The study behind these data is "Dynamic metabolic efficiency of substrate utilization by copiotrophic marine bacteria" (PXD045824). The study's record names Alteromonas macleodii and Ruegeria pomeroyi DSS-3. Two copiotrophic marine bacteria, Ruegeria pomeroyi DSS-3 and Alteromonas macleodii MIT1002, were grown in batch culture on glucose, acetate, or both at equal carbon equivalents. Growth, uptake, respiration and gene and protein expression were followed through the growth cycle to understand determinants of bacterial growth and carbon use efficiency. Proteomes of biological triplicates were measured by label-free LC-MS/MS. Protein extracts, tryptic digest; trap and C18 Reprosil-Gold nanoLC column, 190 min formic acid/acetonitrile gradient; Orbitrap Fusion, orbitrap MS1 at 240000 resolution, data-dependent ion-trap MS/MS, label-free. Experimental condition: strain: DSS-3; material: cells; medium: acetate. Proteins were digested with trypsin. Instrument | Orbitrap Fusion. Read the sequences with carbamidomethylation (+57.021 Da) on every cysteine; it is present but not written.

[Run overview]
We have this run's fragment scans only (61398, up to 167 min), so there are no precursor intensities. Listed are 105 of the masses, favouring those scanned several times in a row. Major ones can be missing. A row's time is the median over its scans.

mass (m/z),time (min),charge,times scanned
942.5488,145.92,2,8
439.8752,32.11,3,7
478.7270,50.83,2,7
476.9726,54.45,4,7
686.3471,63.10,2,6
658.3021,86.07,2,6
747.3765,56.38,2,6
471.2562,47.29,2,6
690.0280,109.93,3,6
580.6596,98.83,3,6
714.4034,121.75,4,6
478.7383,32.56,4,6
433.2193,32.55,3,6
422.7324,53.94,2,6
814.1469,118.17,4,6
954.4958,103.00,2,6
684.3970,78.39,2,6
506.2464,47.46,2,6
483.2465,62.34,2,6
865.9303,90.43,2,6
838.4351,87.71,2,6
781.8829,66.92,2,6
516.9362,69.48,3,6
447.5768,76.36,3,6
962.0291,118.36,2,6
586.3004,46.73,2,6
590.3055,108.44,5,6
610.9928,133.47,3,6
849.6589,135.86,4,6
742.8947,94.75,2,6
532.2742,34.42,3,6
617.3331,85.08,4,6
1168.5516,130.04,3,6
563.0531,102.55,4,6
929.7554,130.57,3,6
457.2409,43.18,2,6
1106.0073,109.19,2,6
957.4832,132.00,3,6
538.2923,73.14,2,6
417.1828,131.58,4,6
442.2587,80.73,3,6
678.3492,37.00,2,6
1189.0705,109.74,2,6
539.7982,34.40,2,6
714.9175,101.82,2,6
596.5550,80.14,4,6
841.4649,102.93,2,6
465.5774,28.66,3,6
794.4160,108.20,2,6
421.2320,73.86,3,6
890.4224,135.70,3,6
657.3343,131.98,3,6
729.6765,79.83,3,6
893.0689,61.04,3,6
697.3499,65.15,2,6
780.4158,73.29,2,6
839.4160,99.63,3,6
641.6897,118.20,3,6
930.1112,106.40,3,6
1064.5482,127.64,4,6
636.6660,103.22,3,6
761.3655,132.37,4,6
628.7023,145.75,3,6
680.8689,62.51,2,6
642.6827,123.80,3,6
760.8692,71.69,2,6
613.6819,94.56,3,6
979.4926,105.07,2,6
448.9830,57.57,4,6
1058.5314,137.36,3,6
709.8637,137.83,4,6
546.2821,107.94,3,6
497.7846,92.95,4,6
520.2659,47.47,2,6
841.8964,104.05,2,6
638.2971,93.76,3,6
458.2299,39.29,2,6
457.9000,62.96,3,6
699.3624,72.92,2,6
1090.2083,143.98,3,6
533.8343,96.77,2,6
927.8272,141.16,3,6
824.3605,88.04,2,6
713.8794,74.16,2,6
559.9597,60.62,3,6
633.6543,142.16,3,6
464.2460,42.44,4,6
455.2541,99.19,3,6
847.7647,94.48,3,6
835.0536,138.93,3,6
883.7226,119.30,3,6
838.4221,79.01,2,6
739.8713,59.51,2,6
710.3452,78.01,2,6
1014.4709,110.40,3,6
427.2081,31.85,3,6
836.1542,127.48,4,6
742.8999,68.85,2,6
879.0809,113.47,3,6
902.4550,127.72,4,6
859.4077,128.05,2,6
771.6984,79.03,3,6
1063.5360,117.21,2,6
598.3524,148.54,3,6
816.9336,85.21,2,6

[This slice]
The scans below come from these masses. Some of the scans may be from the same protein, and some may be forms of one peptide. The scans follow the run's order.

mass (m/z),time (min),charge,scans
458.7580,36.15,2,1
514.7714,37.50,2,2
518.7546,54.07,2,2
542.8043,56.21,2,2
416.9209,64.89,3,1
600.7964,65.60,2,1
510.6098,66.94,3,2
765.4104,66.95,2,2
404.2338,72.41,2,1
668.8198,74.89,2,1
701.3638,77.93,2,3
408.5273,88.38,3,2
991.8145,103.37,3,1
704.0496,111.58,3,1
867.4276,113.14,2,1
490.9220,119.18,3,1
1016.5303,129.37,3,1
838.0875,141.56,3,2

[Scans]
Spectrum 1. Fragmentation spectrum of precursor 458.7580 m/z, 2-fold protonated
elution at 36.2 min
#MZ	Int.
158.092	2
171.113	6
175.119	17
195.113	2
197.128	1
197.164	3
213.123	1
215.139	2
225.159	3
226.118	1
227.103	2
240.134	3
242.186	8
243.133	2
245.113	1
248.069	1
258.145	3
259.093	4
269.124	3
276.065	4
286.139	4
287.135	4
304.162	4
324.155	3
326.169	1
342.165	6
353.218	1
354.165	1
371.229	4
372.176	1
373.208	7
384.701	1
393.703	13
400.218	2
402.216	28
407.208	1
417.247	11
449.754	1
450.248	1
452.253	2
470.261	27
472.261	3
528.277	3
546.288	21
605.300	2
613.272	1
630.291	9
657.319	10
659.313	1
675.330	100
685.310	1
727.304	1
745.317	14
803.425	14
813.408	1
Peptide candidates:
#1 LKEEIER [high]
Matched peaks:
158.092	y1-NH3
175.119	y1
215.139	EI-CO internal
225.159	b2-NH3
240.134	KE-H2O internal
242.186	b2
243.133	EI internal
258.145	KE internal
259.093	EE internal
287.135	y2-NH3
304.162	y2
353.218	b3-H2O
354.165	EEI-H2O internal
371.229	b3
372.176	EEI internal
393.703	y6-NH3++
400.218	y3-NH3
402.216	y6++
417.247	y3
449.754	p-H2O++
450.248	p-NH3++
528.277	y4-H2O
546.288	y4
657.319	y5-H2O
675.330	y5
803.425	y6
Apparently also in the isolation window: GIDCPPEK [z=2] - b2 171.113, b3 286.139, y3 373.208, y4 470.261, y5 630.291, y6 745.317

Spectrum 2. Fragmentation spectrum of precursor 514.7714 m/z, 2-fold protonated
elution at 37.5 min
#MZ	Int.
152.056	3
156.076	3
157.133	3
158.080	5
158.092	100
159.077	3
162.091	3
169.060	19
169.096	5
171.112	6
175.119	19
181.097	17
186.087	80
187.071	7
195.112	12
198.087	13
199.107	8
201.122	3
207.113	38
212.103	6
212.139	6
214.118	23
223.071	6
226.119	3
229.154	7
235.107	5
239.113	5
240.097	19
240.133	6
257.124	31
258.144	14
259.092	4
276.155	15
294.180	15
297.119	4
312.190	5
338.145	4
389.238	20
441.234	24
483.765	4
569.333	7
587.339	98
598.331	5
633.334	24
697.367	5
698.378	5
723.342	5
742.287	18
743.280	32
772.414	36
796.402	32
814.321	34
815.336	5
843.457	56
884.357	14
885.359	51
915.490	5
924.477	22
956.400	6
Peptide candidates:
#1 NAAGQPTLEK [high]
Matched peaks:
158.092	a2
169.060	b2-NH3
171.112	PT-CO internal
181.097	PT-H2O internal
186.087	b2
199.107	PT internal
226.119	QP internal
239.113	b3-H2O
240.097	b3-NH3
257.124	b3
258.144	y2-H2O
276.155	y2
294.180	PTL-H2O internal
297.119	b4-NH3
312.190	PTL internal
389.238	y3
441.234	PTLE internal
569.333	y5-H2O
587.339	y5
772.414	y7
843.457	y8

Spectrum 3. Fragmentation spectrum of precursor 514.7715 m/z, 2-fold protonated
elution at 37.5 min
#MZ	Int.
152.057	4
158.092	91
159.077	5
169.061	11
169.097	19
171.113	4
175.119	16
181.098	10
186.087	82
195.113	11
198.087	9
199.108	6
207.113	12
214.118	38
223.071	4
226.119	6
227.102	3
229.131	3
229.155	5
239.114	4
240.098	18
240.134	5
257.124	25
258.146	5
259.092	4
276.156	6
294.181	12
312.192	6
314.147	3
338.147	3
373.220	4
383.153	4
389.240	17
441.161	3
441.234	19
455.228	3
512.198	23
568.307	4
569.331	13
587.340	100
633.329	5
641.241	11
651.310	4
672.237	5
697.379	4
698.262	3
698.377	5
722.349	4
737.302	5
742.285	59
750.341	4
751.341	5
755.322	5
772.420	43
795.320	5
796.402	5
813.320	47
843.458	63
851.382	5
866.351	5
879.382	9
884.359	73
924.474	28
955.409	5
Same precursor as scan 2 and at about the same time. Shared peaks include that scan's b2, b3, y2, y3, y5, y7 and y8.
Peptide candidates:
#1 NAAGQPTLEK [high]
Matched peaks:
158.092	a2
169.061	b2-NH3
171.113	PT-CO internal
181.098	PT-H2O internal
186.087	b2
199.108	PT internal
226.119	QP internal
229.131	a3
239.114	b3-H2O
240.098	b3-NH3
257.124	b3
258.146	y2-H2O
276.156	y2
294.181	PTL-H2O internal
312.192	PTL internal
314.147	b4
389.240	y3
441.234	PTLE internal
569.331	y5-H2O
587.340	y5
698.377	y6-NH3
772.420	y7
843.458	y8

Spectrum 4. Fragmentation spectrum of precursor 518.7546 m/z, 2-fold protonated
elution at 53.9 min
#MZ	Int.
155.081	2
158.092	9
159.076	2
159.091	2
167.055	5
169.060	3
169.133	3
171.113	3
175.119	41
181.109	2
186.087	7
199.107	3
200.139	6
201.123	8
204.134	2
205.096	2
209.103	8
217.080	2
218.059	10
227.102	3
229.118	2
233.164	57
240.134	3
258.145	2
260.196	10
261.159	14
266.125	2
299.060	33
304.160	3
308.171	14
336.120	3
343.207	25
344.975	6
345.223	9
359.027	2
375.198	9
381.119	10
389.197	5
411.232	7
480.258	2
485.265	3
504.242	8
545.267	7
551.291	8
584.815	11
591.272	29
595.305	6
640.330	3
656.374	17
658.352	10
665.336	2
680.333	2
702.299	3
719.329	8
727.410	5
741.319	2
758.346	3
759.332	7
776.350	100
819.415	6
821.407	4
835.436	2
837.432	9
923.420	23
Peptide candidates:
#1 LFGQSEAER [high]
Matched peaks:
158.092	y1-NH3
175.119	y1
186.087	GQ internal
205.096	FG internal
217.080	SE internal
233.164	a2
261.159	b2
304.160	y2
375.198	y3
504.242	y4
591.272	y5
702.299	y6-NH3
719.329	y6
758.346	y7-H2O
759.332	y7-NH3
776.350	y7
923.420	y8

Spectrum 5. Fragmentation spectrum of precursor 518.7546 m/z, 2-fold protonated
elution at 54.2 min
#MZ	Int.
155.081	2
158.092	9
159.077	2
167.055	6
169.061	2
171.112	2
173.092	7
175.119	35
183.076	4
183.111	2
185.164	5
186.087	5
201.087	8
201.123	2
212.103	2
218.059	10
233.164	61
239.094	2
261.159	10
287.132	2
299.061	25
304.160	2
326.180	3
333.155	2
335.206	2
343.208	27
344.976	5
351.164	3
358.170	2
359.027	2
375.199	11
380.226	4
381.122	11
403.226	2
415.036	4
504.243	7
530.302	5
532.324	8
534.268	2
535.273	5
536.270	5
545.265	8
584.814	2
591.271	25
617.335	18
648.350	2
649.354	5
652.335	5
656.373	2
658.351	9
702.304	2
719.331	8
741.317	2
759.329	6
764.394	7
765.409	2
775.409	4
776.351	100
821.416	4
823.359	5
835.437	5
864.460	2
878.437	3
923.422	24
The same precursor as scan 4 and at about the same time. Shared peaks include scan 4's y1, y2, y3, y4, y5, y6, y7 and y8.
Peptide candidates:
#1 LFGQSEAER [high]
Matched peaks:
158.092	y1-NH3
173.092	EA-CO internal
175.119	y1
183.076	EA-H2O internal
186.087	GQ internal
201.087	EA internal
233.164	a2
261.159	b2
287.132	y2-NH3
304.160	y2
333.155	FGQ internal
351.164	y6-H2O++
358.170	y3-NH3
375.199	y3
504.243	y4
591.271	y5
702.304	y6-NH3
719.331	y6
759.329	y7-NH3
776.351	y7
923.422	y8

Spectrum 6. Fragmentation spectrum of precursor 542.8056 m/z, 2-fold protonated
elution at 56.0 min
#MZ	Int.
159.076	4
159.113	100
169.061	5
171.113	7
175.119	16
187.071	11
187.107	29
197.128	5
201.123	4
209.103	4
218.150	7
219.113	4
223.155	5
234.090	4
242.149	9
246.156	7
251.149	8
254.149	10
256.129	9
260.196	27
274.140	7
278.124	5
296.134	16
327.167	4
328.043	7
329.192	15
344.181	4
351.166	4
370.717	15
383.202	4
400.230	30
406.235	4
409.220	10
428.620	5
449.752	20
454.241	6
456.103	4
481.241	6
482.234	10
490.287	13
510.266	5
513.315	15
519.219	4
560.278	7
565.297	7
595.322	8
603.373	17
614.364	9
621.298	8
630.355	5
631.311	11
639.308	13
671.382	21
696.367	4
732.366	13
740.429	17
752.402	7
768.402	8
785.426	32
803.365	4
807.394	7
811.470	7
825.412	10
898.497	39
Peptide candidates:
#1 SVSAHLTELK [high]
Matched peaks:
159.076	SA internal
159.113	a2
187.107	b2
209.103	AH internal
223.155	HL-CO internal
251.149	HL internal
256.129	b3-H2O
260.196	y2
274.140	b3
278.124	SAH-H2O internal
296.134	SAH internal
327.167	b4-H2O
344.181	LTE internal
370.717	y6++
406.235	y7++
409.220	SAHL internal
449.752	y8++
454.241	a5
481.241	HLTE internal
482.234	b5
490.287	y4
595.322	b6
603.373	y5
696.367	b7
740.429	y6
807.394	b8-H2O
811.470	y7
825.412	b8
898.497	y8
Apparently also in the isolation window: LGALTAGDAAAR [z=2] - b2 171.113, y1 175.119, b3 242.149, y2 246.156, y6 560.278, y7 631.311, y8 732.366

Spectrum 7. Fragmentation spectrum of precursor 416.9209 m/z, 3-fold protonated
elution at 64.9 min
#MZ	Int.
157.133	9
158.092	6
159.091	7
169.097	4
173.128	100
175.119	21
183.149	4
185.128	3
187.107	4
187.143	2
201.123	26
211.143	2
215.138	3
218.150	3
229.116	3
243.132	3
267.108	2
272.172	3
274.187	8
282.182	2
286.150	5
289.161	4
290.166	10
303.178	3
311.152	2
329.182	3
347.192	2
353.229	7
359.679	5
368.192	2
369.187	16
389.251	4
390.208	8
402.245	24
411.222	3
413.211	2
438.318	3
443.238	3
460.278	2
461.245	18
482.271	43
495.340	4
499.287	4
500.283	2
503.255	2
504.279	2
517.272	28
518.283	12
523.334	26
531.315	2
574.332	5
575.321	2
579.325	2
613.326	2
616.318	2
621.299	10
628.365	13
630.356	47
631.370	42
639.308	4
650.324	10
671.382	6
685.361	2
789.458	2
Peptide candidates:
#1 RPVIGPPAIEAK picked at isotope +1 [fairly high]
Matched peaks:
201.123	y2-NH3
218.150	y2
329.182	y3-H2O
347.192	y3
353.229	b3
460.278	y4
495.340	a5
523.334	b5
531.315	y5
628.365	y6

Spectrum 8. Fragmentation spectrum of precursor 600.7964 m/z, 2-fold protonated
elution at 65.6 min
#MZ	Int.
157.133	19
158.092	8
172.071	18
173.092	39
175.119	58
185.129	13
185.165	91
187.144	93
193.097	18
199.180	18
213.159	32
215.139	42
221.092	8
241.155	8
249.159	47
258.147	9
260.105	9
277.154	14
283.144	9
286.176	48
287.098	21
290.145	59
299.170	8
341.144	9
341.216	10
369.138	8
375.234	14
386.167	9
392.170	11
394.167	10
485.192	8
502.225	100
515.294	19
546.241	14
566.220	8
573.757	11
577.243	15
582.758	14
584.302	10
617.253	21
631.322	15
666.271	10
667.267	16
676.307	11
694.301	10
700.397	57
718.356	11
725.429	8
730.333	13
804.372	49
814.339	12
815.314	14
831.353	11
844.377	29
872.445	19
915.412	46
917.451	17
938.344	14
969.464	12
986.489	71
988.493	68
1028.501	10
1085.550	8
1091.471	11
Peptide candidates:
#1 TAIANLDPDDR [high]
Matched peaks:
158.092	y1-NH3
173.092	b2
175.119	y1
286.176	b3
290.145	y2
299.170	IAN internal
502.225	y4
617.253	y5
730.333	y6
844.377	y7
915.412	y8
1028.501	y9

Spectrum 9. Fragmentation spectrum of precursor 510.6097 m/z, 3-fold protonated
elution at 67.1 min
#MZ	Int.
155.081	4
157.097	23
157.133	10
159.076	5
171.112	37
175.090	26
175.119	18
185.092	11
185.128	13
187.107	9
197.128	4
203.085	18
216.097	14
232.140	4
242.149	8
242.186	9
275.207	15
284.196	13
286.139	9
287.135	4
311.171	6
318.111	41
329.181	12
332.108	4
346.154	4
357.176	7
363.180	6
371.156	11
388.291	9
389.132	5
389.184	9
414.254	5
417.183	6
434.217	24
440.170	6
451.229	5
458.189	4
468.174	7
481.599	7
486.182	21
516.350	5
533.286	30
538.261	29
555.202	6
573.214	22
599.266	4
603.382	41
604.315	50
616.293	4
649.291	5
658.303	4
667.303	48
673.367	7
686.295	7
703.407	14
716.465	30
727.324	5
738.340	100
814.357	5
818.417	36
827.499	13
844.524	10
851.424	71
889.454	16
Peptide candidates:
#1 SPGTDDLQISQLKK [high]
Matched peaks:
157.097	a2
185.092	b2
275.207	y2
311.171	QIS-H2O internal
329.181	QIS internal
332.108	TDD internal
357.176	DLQ internal
371.156	PGTD internal
388.291	y3
389.132	GTDD internal
414.254	y7-NH3++
458.189	b5
481.599	y13+++
486.182	PGTDD internal
516.350	y4
555.202	b6-H2O
573.214	b6
599.266	PGTDDL internal
603.382	y5
658.303	a7
673.367	y12++
686.295	b7
716.465	y6
814.357	b8
827.499	y7-NH3
844.524	y7
Apparently also in the isolation window: AVIAESFER [z=2] - b2 171.112, y1 175.119, b3 284.196, y3 451.229, y4 538.261, y5 667.303, y6 738.340, y7 851.424

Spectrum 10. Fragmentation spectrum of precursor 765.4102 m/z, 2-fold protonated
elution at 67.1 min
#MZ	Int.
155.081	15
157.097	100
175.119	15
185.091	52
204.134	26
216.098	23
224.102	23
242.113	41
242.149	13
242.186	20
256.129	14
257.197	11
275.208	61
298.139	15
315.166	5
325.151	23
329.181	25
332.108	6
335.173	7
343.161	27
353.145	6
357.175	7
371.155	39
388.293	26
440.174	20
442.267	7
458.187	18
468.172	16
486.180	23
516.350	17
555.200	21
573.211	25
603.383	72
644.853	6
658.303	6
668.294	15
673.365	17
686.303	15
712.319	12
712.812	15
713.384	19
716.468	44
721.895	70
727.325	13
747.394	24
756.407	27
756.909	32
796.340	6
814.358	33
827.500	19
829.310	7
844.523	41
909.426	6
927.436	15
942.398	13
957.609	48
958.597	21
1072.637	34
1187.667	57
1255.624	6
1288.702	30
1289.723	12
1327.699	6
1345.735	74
Same neutral mass as scan 9, at another charge and at about the same time. Recurring here: scan 9's b8, y2, y3, y4, y5, y6, y7 and y12++.
Peptide candidates:
#1 SPGTDDLQISQLKK [high]
Matched peaks:
155.081	PG internal
157.097	a2
185.091	b2
216.098	SQ internal
224.102	b3-H2O
242.113	b3
242.149	LQ internal
242.186	LK internal
256.129	PGT internal
257.197	y2-H2O
275.208	y2
315.166	a4
325.151	b4-H2O
329.181	QIS internal
332.108	TDD internal
343.161	b4
357.175	DLQ internal
371.155	PGTD internal
388.293	y3
440.174	b5-H2O
442.267	LQIS internal
458.187	b5
486.180	PGTDD internal
516.350	y4
555.200	b6-H2O
573.211	b6
603.383	y5
644.853	y11++
658.303	a7
668.294	b7-H2O
673.365	y12++
686.303	b7
713.384	y13-NH3++
716.468	y6
721.895	y13++
756.407	p-H2O++
756.909	p-NH3++
796.340	b8-H2O
814.358	b8
827.500	y7-NH3
844.523	y7
909.426	b9-H2O
927.436	b9
957.609	y8
1072.637	y9
1187.667	y10
1255.624	b12
1288.702	y11
1345.735	y12

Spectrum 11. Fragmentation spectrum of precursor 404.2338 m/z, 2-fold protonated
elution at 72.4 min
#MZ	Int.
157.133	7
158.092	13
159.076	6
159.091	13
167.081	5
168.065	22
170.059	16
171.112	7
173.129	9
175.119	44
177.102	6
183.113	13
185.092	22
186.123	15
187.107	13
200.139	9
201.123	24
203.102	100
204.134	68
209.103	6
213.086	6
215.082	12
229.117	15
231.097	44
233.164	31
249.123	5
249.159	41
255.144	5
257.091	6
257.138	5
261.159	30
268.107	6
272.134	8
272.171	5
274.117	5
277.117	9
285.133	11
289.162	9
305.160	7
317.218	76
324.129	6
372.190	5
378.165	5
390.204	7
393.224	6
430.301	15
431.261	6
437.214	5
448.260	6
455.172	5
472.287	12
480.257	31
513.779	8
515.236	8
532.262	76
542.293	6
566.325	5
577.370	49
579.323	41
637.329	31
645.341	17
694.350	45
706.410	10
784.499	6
Peptide candidates:
#1 TEFILGK [high]
Matched peaks:
186.123	y2-H2O
187.107	y2-NH3
203.102	a2
204.134	y2
213.086	b2-H2O
231.097	b2
317.218	y3
372.190	EFI-H2O internal
378.165	b3
390.204	EFI internal
430.301	y4
577.370	y5
706.410	y6
Apparently also in the isolation window: IDVSAFR [z=2] - y1 175.119, b2 229.117, y3 393.224, y4 480.257, y5 579.323, y6 694.350

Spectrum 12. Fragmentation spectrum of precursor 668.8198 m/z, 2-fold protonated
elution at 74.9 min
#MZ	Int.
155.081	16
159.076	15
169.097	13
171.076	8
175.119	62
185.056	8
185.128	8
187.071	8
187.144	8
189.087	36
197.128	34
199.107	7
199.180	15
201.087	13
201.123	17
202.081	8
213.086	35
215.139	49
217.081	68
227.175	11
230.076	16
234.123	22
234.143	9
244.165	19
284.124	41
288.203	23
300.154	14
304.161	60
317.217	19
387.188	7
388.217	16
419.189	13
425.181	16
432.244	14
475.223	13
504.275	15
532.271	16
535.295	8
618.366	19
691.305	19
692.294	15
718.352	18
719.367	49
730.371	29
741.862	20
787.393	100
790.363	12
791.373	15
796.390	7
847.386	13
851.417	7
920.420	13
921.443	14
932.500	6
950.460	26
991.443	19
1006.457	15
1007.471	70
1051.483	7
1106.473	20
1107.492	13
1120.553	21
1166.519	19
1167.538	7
Peptide candidates:
#1 SELGYGPETLDR [high]
Matched peaks:
175.119	y1
189.087	a2
217.081	b2
284.124	GPE internal
300.154	ELG internal
387.188	b4
504.275	y4
730.371	y6
787.393	y7
950.460	y8
1007.471	y9
1120.553	y10

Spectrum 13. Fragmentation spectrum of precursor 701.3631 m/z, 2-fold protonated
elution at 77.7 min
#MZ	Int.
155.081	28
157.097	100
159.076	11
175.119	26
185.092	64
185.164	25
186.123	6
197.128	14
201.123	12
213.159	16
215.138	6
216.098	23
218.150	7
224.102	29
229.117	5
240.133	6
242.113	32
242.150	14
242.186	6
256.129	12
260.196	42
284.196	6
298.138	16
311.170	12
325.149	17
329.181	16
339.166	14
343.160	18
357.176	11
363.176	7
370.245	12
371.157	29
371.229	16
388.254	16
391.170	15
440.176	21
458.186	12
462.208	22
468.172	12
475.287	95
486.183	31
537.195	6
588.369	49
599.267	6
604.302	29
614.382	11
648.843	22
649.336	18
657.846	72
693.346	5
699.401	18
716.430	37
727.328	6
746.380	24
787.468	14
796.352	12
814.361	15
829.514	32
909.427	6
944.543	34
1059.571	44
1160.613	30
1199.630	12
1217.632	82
Compared with scan 10, the neutral mass is about 128.09 Da lighter. Recurring here: scan 10's b2, b3, b4, b5 and b8. Moved by the same mass: scan 10's y3 to 260.196 (y2 here), y4 to 388.254 (y3 here), y5 to 475.287 (y4 here), y6 to 588.369 (y5 here), y7 to 716.430 (y6 here).
Peptide candidates:
#1 SPGTDDLQISQLK [high]
Matched peaks:
155.081	PG internal
157.097	a2
159.076	GT internal
185.092	b2
201.123	IS internal
216.098	SQ internal
224.102	b3-H2O
229.117	DL internal
242.113	b3
242.150	LQ internal
242.186	y2-H2O
256.129	PGT internal
260.196	y2
311.170	QIS-H2O internal
325.149	b4-H2O
329.181	QIS internal
343.160	b4
357.176	DLQ internal
370.245	y3-H2O
371.157	PGTD internal
371.229	y3-NH3
388.254	y3
440.176	b5-H2O
458.186	b5
475.287	y4
486.183	PGTDD internal
588.369	y5
599.267	PGTDDL internal
648.843	y12-H2O++
649.336	y12-NH3++
657.846	y12++
699.401	y6-NH3
716.430	y6
796.352	b8-H2O
814.361	b8
829.514	y7
909.427	b9-H2O
944.543	y8
1059.571	y9
1160.613	y10
1199.630	y11-H2O
1217.632	y11

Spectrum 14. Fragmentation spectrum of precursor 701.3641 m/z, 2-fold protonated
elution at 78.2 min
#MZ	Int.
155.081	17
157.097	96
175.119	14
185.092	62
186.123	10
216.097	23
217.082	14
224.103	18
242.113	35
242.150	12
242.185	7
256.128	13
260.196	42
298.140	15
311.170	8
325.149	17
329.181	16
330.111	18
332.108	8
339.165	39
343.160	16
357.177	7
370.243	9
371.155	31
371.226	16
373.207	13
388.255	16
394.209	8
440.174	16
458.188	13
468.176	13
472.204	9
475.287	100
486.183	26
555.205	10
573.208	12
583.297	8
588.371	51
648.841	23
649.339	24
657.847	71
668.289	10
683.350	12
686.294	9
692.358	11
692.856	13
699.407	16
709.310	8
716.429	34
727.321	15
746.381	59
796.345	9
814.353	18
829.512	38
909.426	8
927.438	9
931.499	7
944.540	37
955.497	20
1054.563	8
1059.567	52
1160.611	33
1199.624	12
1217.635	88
Same precursor as scan 13. Shared peaks include scan 13's y5, y6, y7, y8, y9, y10, y11 and y12++.
Peptide candidates:
#1 SPGTDDLQISQLK [high]
Matched peaks:
155.081	PG internal
157.097	a2
185.092	b2
216.097	SQ internal
217.082	TD internal
224.103	b3-H2O
242.113	b3
242.150	LQ internal
242.185	y2-H2O
256.128	PGT internal
260.196	y2
311.170	QIS-H2O internal
325.149	b4-H2O
329.181	QIS internal
332.108	TDD internal
343.160	b4
357.177	DLQ internal
370.243	y3-H2O
371.155	PGTD internal
371.226	y3-NH3
388.255	y3
440.174	b5-H2O
458.188	b5
472.204	DDLQ internal
475.287	y4
486.183	PGTDD internal
555.205	b6-H2O
573.208	b6
588.371	y5
648.841	y12-H2O++
649.339	y12-NH3++
657.847	y12++
668.289	b7-H2O
686.294	b7
692.358	p-H2O++
692.856	p-NH3++
699.407	y6-NH3
716.429	y6
796.345	b8-H2O
814.353	b8
829.512	y7
909.426	b9-H2O
927.438	b9
944.540	y8
1059.567	y9
1160.611	y10
1199.624	y11-H2O
1217.635	y11

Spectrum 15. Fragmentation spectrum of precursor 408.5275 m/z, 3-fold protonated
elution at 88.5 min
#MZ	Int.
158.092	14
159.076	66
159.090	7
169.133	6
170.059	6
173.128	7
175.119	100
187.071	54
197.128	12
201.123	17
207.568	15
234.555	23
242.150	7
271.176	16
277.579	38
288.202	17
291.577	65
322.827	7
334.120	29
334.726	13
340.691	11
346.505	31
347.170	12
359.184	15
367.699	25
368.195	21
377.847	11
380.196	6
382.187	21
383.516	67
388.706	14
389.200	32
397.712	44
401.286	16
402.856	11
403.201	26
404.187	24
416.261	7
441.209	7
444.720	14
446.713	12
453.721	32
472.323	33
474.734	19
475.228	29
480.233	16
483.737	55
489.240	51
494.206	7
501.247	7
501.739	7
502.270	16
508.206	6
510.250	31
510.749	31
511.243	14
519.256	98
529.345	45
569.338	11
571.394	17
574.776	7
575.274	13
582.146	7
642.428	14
Peptide candidates: unidentified

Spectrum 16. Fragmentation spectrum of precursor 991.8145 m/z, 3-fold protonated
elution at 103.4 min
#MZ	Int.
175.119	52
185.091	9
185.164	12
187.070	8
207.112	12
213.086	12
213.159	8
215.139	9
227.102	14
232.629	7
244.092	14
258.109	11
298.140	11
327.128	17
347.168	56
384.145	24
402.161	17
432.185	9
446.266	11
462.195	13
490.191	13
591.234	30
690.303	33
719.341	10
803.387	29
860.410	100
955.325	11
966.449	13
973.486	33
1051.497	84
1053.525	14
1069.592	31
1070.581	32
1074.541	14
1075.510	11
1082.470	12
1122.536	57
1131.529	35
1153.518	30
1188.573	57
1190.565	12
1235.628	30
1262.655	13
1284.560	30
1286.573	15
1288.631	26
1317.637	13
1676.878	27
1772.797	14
Peptide candidates: unknown

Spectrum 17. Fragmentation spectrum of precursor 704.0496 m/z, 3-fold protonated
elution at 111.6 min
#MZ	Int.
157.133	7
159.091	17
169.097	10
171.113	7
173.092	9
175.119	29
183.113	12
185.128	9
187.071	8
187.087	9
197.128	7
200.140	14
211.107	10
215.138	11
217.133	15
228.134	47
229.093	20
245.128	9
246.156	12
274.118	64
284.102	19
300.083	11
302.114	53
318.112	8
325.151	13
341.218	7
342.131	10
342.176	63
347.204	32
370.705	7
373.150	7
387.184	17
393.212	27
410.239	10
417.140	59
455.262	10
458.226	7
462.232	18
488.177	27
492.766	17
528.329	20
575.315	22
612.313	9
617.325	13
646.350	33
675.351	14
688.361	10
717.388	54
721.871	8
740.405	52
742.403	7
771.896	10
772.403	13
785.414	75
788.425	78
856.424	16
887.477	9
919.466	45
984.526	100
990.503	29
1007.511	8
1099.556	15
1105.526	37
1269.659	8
Peptide candidates:
#1 INNLLTATGLDPFPDRPAGK [high]
Matched peaks:
200.140	a2
211.107	b2-NH3
228.134	b2
325.151	b3-NH3
341.218	NLL internal
342.176	b3
370.705	y7++
455.262	b4
492.766	y9++
528.329	y5
740.405	y7
771.896	y15++
887.477	y8
984.526	y9
990.503	y19-NH3++
1099.556	y10
1269.659	y12
Apparently also in the isolation window: LFGPM[Oxidation]IPEDAQLPAIEEAR [z=3] - y1 175.119, y2 246.156, y5 617.325, b6 675.351, y6 688.361, b7 772.403, y7 785.414

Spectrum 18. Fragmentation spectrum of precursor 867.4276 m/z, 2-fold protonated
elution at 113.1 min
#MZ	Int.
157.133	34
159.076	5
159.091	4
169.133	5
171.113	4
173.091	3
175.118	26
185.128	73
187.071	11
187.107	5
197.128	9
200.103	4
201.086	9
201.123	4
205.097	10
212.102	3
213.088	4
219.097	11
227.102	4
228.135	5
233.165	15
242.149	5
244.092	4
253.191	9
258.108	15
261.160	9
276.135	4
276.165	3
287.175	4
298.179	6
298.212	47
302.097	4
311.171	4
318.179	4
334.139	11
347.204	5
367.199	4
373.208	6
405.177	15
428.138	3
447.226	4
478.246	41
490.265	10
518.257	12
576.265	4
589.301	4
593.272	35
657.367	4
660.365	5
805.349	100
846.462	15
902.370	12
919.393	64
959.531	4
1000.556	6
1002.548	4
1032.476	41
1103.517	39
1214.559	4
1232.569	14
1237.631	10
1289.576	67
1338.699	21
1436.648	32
Peptide candidates:
#1 ALLFGEALNPDDMATR [high]
Matched peaks:
157.133	a2
159.076	GE-CO internal
173.091	AT internal
175.118	y1
185.128	b2
187.071	GE internal
201.086	EA internal
205.097	FG internal
212.102	NP internal
213.088	PD internal
228.135	LN internal
233.165	LF-CO internal
258.108	GEA internal
261.160	LF internal
276.165	y2
298.212	b3
318.179	LFG internal
334.139	FGE internal
347.204	y3
405.177	FGEA internal
447.226	LFGE internal
478.246	y4
593.272	y5
805.349	y7
902.370	y8-NH3
919.393	y8
1032.476	y9
1103.517	y10
1289.576	y12
1436.648	y13

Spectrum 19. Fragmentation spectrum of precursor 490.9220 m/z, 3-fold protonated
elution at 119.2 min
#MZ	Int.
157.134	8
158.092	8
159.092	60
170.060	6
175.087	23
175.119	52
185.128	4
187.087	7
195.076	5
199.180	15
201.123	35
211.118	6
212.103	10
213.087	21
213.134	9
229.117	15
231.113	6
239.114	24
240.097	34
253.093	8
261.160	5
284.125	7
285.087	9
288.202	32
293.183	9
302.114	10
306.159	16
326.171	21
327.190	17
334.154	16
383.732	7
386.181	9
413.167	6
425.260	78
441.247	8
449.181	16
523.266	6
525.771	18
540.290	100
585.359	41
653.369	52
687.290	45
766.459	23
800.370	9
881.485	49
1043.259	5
Peptide candidates:
#1 QQFWDLIDHIR [high]
Matched peaks:
158.092	y1-NH3
159.092	immonium W
175.119	y1
201.123	DL-CO internal
213.134	y3++
229.117	DL internal
239.114	b2-H2O
240.097	b2-NH3
253.093	DH internal
288.202	y2
302.114	WD internal
306.159	FW-CO internal
327.190	y5++
334.154	FW internal
383.732	y6++
386.181	b3-H2O
425.260	y3
441.247	y7++
449.181	FWD internal
523.266	y4-NH3
525.771	y8-NH3++
540.290	y4
653.369	y5
687.290	b5-H2O
766.459	y6
800.370	b6-H2O
881.485	y7

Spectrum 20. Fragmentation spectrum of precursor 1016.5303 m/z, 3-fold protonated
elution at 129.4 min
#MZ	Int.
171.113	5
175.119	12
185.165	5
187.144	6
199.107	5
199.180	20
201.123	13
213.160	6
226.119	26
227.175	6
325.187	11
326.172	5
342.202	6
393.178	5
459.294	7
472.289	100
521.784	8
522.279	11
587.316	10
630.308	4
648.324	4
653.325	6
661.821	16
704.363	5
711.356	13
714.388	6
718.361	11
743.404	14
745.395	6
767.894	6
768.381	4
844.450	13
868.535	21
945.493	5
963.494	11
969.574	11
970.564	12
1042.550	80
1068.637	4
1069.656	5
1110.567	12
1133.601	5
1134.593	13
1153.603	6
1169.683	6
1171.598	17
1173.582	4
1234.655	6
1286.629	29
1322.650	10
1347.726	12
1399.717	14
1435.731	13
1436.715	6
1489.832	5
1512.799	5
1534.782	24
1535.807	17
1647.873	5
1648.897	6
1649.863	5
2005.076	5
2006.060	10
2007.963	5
Peptide candidates:
#1 LSLCSALIHDPDLVILDEPTTGVDPLSR picked at isotope +1 [high]
Matched peaks:
171.113	PT-CO internal
175.119	y1
185.165	LV-CO internal
199.107	PT internal
199.180	LI-CO internal
201.123	b2
213.160	LV internal
227.175	LI internal
326.172	PDL internal
342.202	ILD internal
472.289	y4
521.784	y10++
587.316	y5
661.821	b12++
718.361	b13++
743.404	y7
745.395	b7
767.894	b14++
844.450	y8
945.493	y9
1042.550	y10
1110.567	b10
1153.603	y11-H2O
1171.598	y11
1234.655	y23-H2O++
1286.629	y12
1322.650	b12
1399.717	y13
1435.731	b13
1436.715	b27++
1512.799	y14
1534.782	b14
1647.873	b15

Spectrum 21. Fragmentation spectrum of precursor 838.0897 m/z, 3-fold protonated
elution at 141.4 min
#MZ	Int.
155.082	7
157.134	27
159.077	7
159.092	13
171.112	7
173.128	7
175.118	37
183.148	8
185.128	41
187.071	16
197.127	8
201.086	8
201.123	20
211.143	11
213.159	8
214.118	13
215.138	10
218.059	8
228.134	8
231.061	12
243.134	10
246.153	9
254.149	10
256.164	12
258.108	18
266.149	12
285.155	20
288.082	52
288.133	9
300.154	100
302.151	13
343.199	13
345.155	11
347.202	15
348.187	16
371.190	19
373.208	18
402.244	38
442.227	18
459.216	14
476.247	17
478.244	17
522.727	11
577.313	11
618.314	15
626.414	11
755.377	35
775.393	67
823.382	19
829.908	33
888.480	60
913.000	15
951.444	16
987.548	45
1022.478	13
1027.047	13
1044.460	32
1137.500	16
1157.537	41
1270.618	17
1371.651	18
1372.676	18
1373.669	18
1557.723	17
Peptide candidates:
#1 ADLAALDALTWTLLCEHTDLGGR [high]
Matched peaks:
159.077	a2
159.092	immonium W
175.118	y1
187.071	b2
228.134	LGG internal
256.164	LAA internal
300.154	b3
343.199	a4
371.190	b4
402.244	y4
442.227	b5
522.727	y9++
618.314	y6
755.377	y7
829.908	y14++
1044.460	y9
1157.537	y10
1270.618	y11
1371.651	y12
1557.723	y13
Apparently also in the isolation window: DDGILEPFGVSLEDAQDMVMTAR [z=3] - b2 231.061, b3 288.082, y3 347.202, y4 478.244, y5 577.313, y7 823.382, y9 1022.478, y10 1137.500

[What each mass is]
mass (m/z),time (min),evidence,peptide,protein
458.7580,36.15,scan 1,LKEEIER,DUF465 domain-containing protein (Q5LXB2)
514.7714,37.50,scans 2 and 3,NAAGQPTLEK,"ABC transporter, ATP binding/permease protein (Q5LWQ5)"
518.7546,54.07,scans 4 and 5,LFGQSEAER,"ABC transporter, ATP binding/permease protein (Q5LWQ5)"
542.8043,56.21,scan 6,SVSAHLTELK,DUF465 domain-containing protein (Q5LXB2)
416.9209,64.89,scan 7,RPVIGPPAIEAK picked at isotope +1,"ABC transporter, ATP binding/permease protein (Q5LWQ5)"
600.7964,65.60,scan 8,TAIANLDPDDR,Uncharacterized protein (Q5LTV4)
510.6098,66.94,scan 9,SPGTDDLQISQLKK,DUF465 domain-containing protein (Q5LXB2)
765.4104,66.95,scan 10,SPGTDDLQISQLKK,DUF465 domain-containing protein (Q5LXB2)
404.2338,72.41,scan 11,TEFILGK,"ABC transporter, ATP binding/permease protein (Q5LWQ5)"
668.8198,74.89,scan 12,SELGYGPETLDR,Uncharacterized protein (Q5LTV4)
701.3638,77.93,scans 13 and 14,SPGTDDLQISQLK,DUF465 domain-containing protein (Q5LXB2)
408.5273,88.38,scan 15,unknown,-
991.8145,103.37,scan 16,unknown,-
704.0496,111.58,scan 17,INNLLTATGLDPFPDRPAGK,"ABC transporter, ATP binding/permease protein (Q5LWQ5)"
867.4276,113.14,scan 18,ALLFGEALNPDDMATR,"ABC transporter, ATP binding/permease protein (Q5LWQ5)"
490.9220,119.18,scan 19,QQFWDLIDHIR,"ABC transporter, ATP binding/permease protein (Q5LWQ5)"
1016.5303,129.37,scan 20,LSLCSALIHDPDLVILDEPTTGVDPLSR picked at isotope +1,"ABC transporter, ATP binding/permease protein (Q5LWQ5)"
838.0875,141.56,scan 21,ADLAALDALTWTLLCEHTDLGGR,Uncharacterized protein (Q5LTV4)

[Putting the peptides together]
- Scans 1, 6, 9, 10, 13 and 14: 4 peptides of DUF465 domain-containing protein (SPO0322, Q5LXB2). These scans cover residues 2-11, 27-40 and 45-51 of its 54 residues.
- Scans 2, 3, 4, 5, 7, 11, 17, 18, 19 and 20: 8 peptides of ABC transporter, ATP binding/permease protein (SPO0110, Q5LWQ5). These scans cover residues 110-118, 122-141, 150-188, 231-240, 263-274, 327-342 and 755-761 of its 908 residues.
- Scans 8, 12 and 21: 3 peptides of Uncharacterized protein (SPO1308, Q5LTV4). These scans cover residues 26-37, 154-176 and 208-218 of its 250 residues.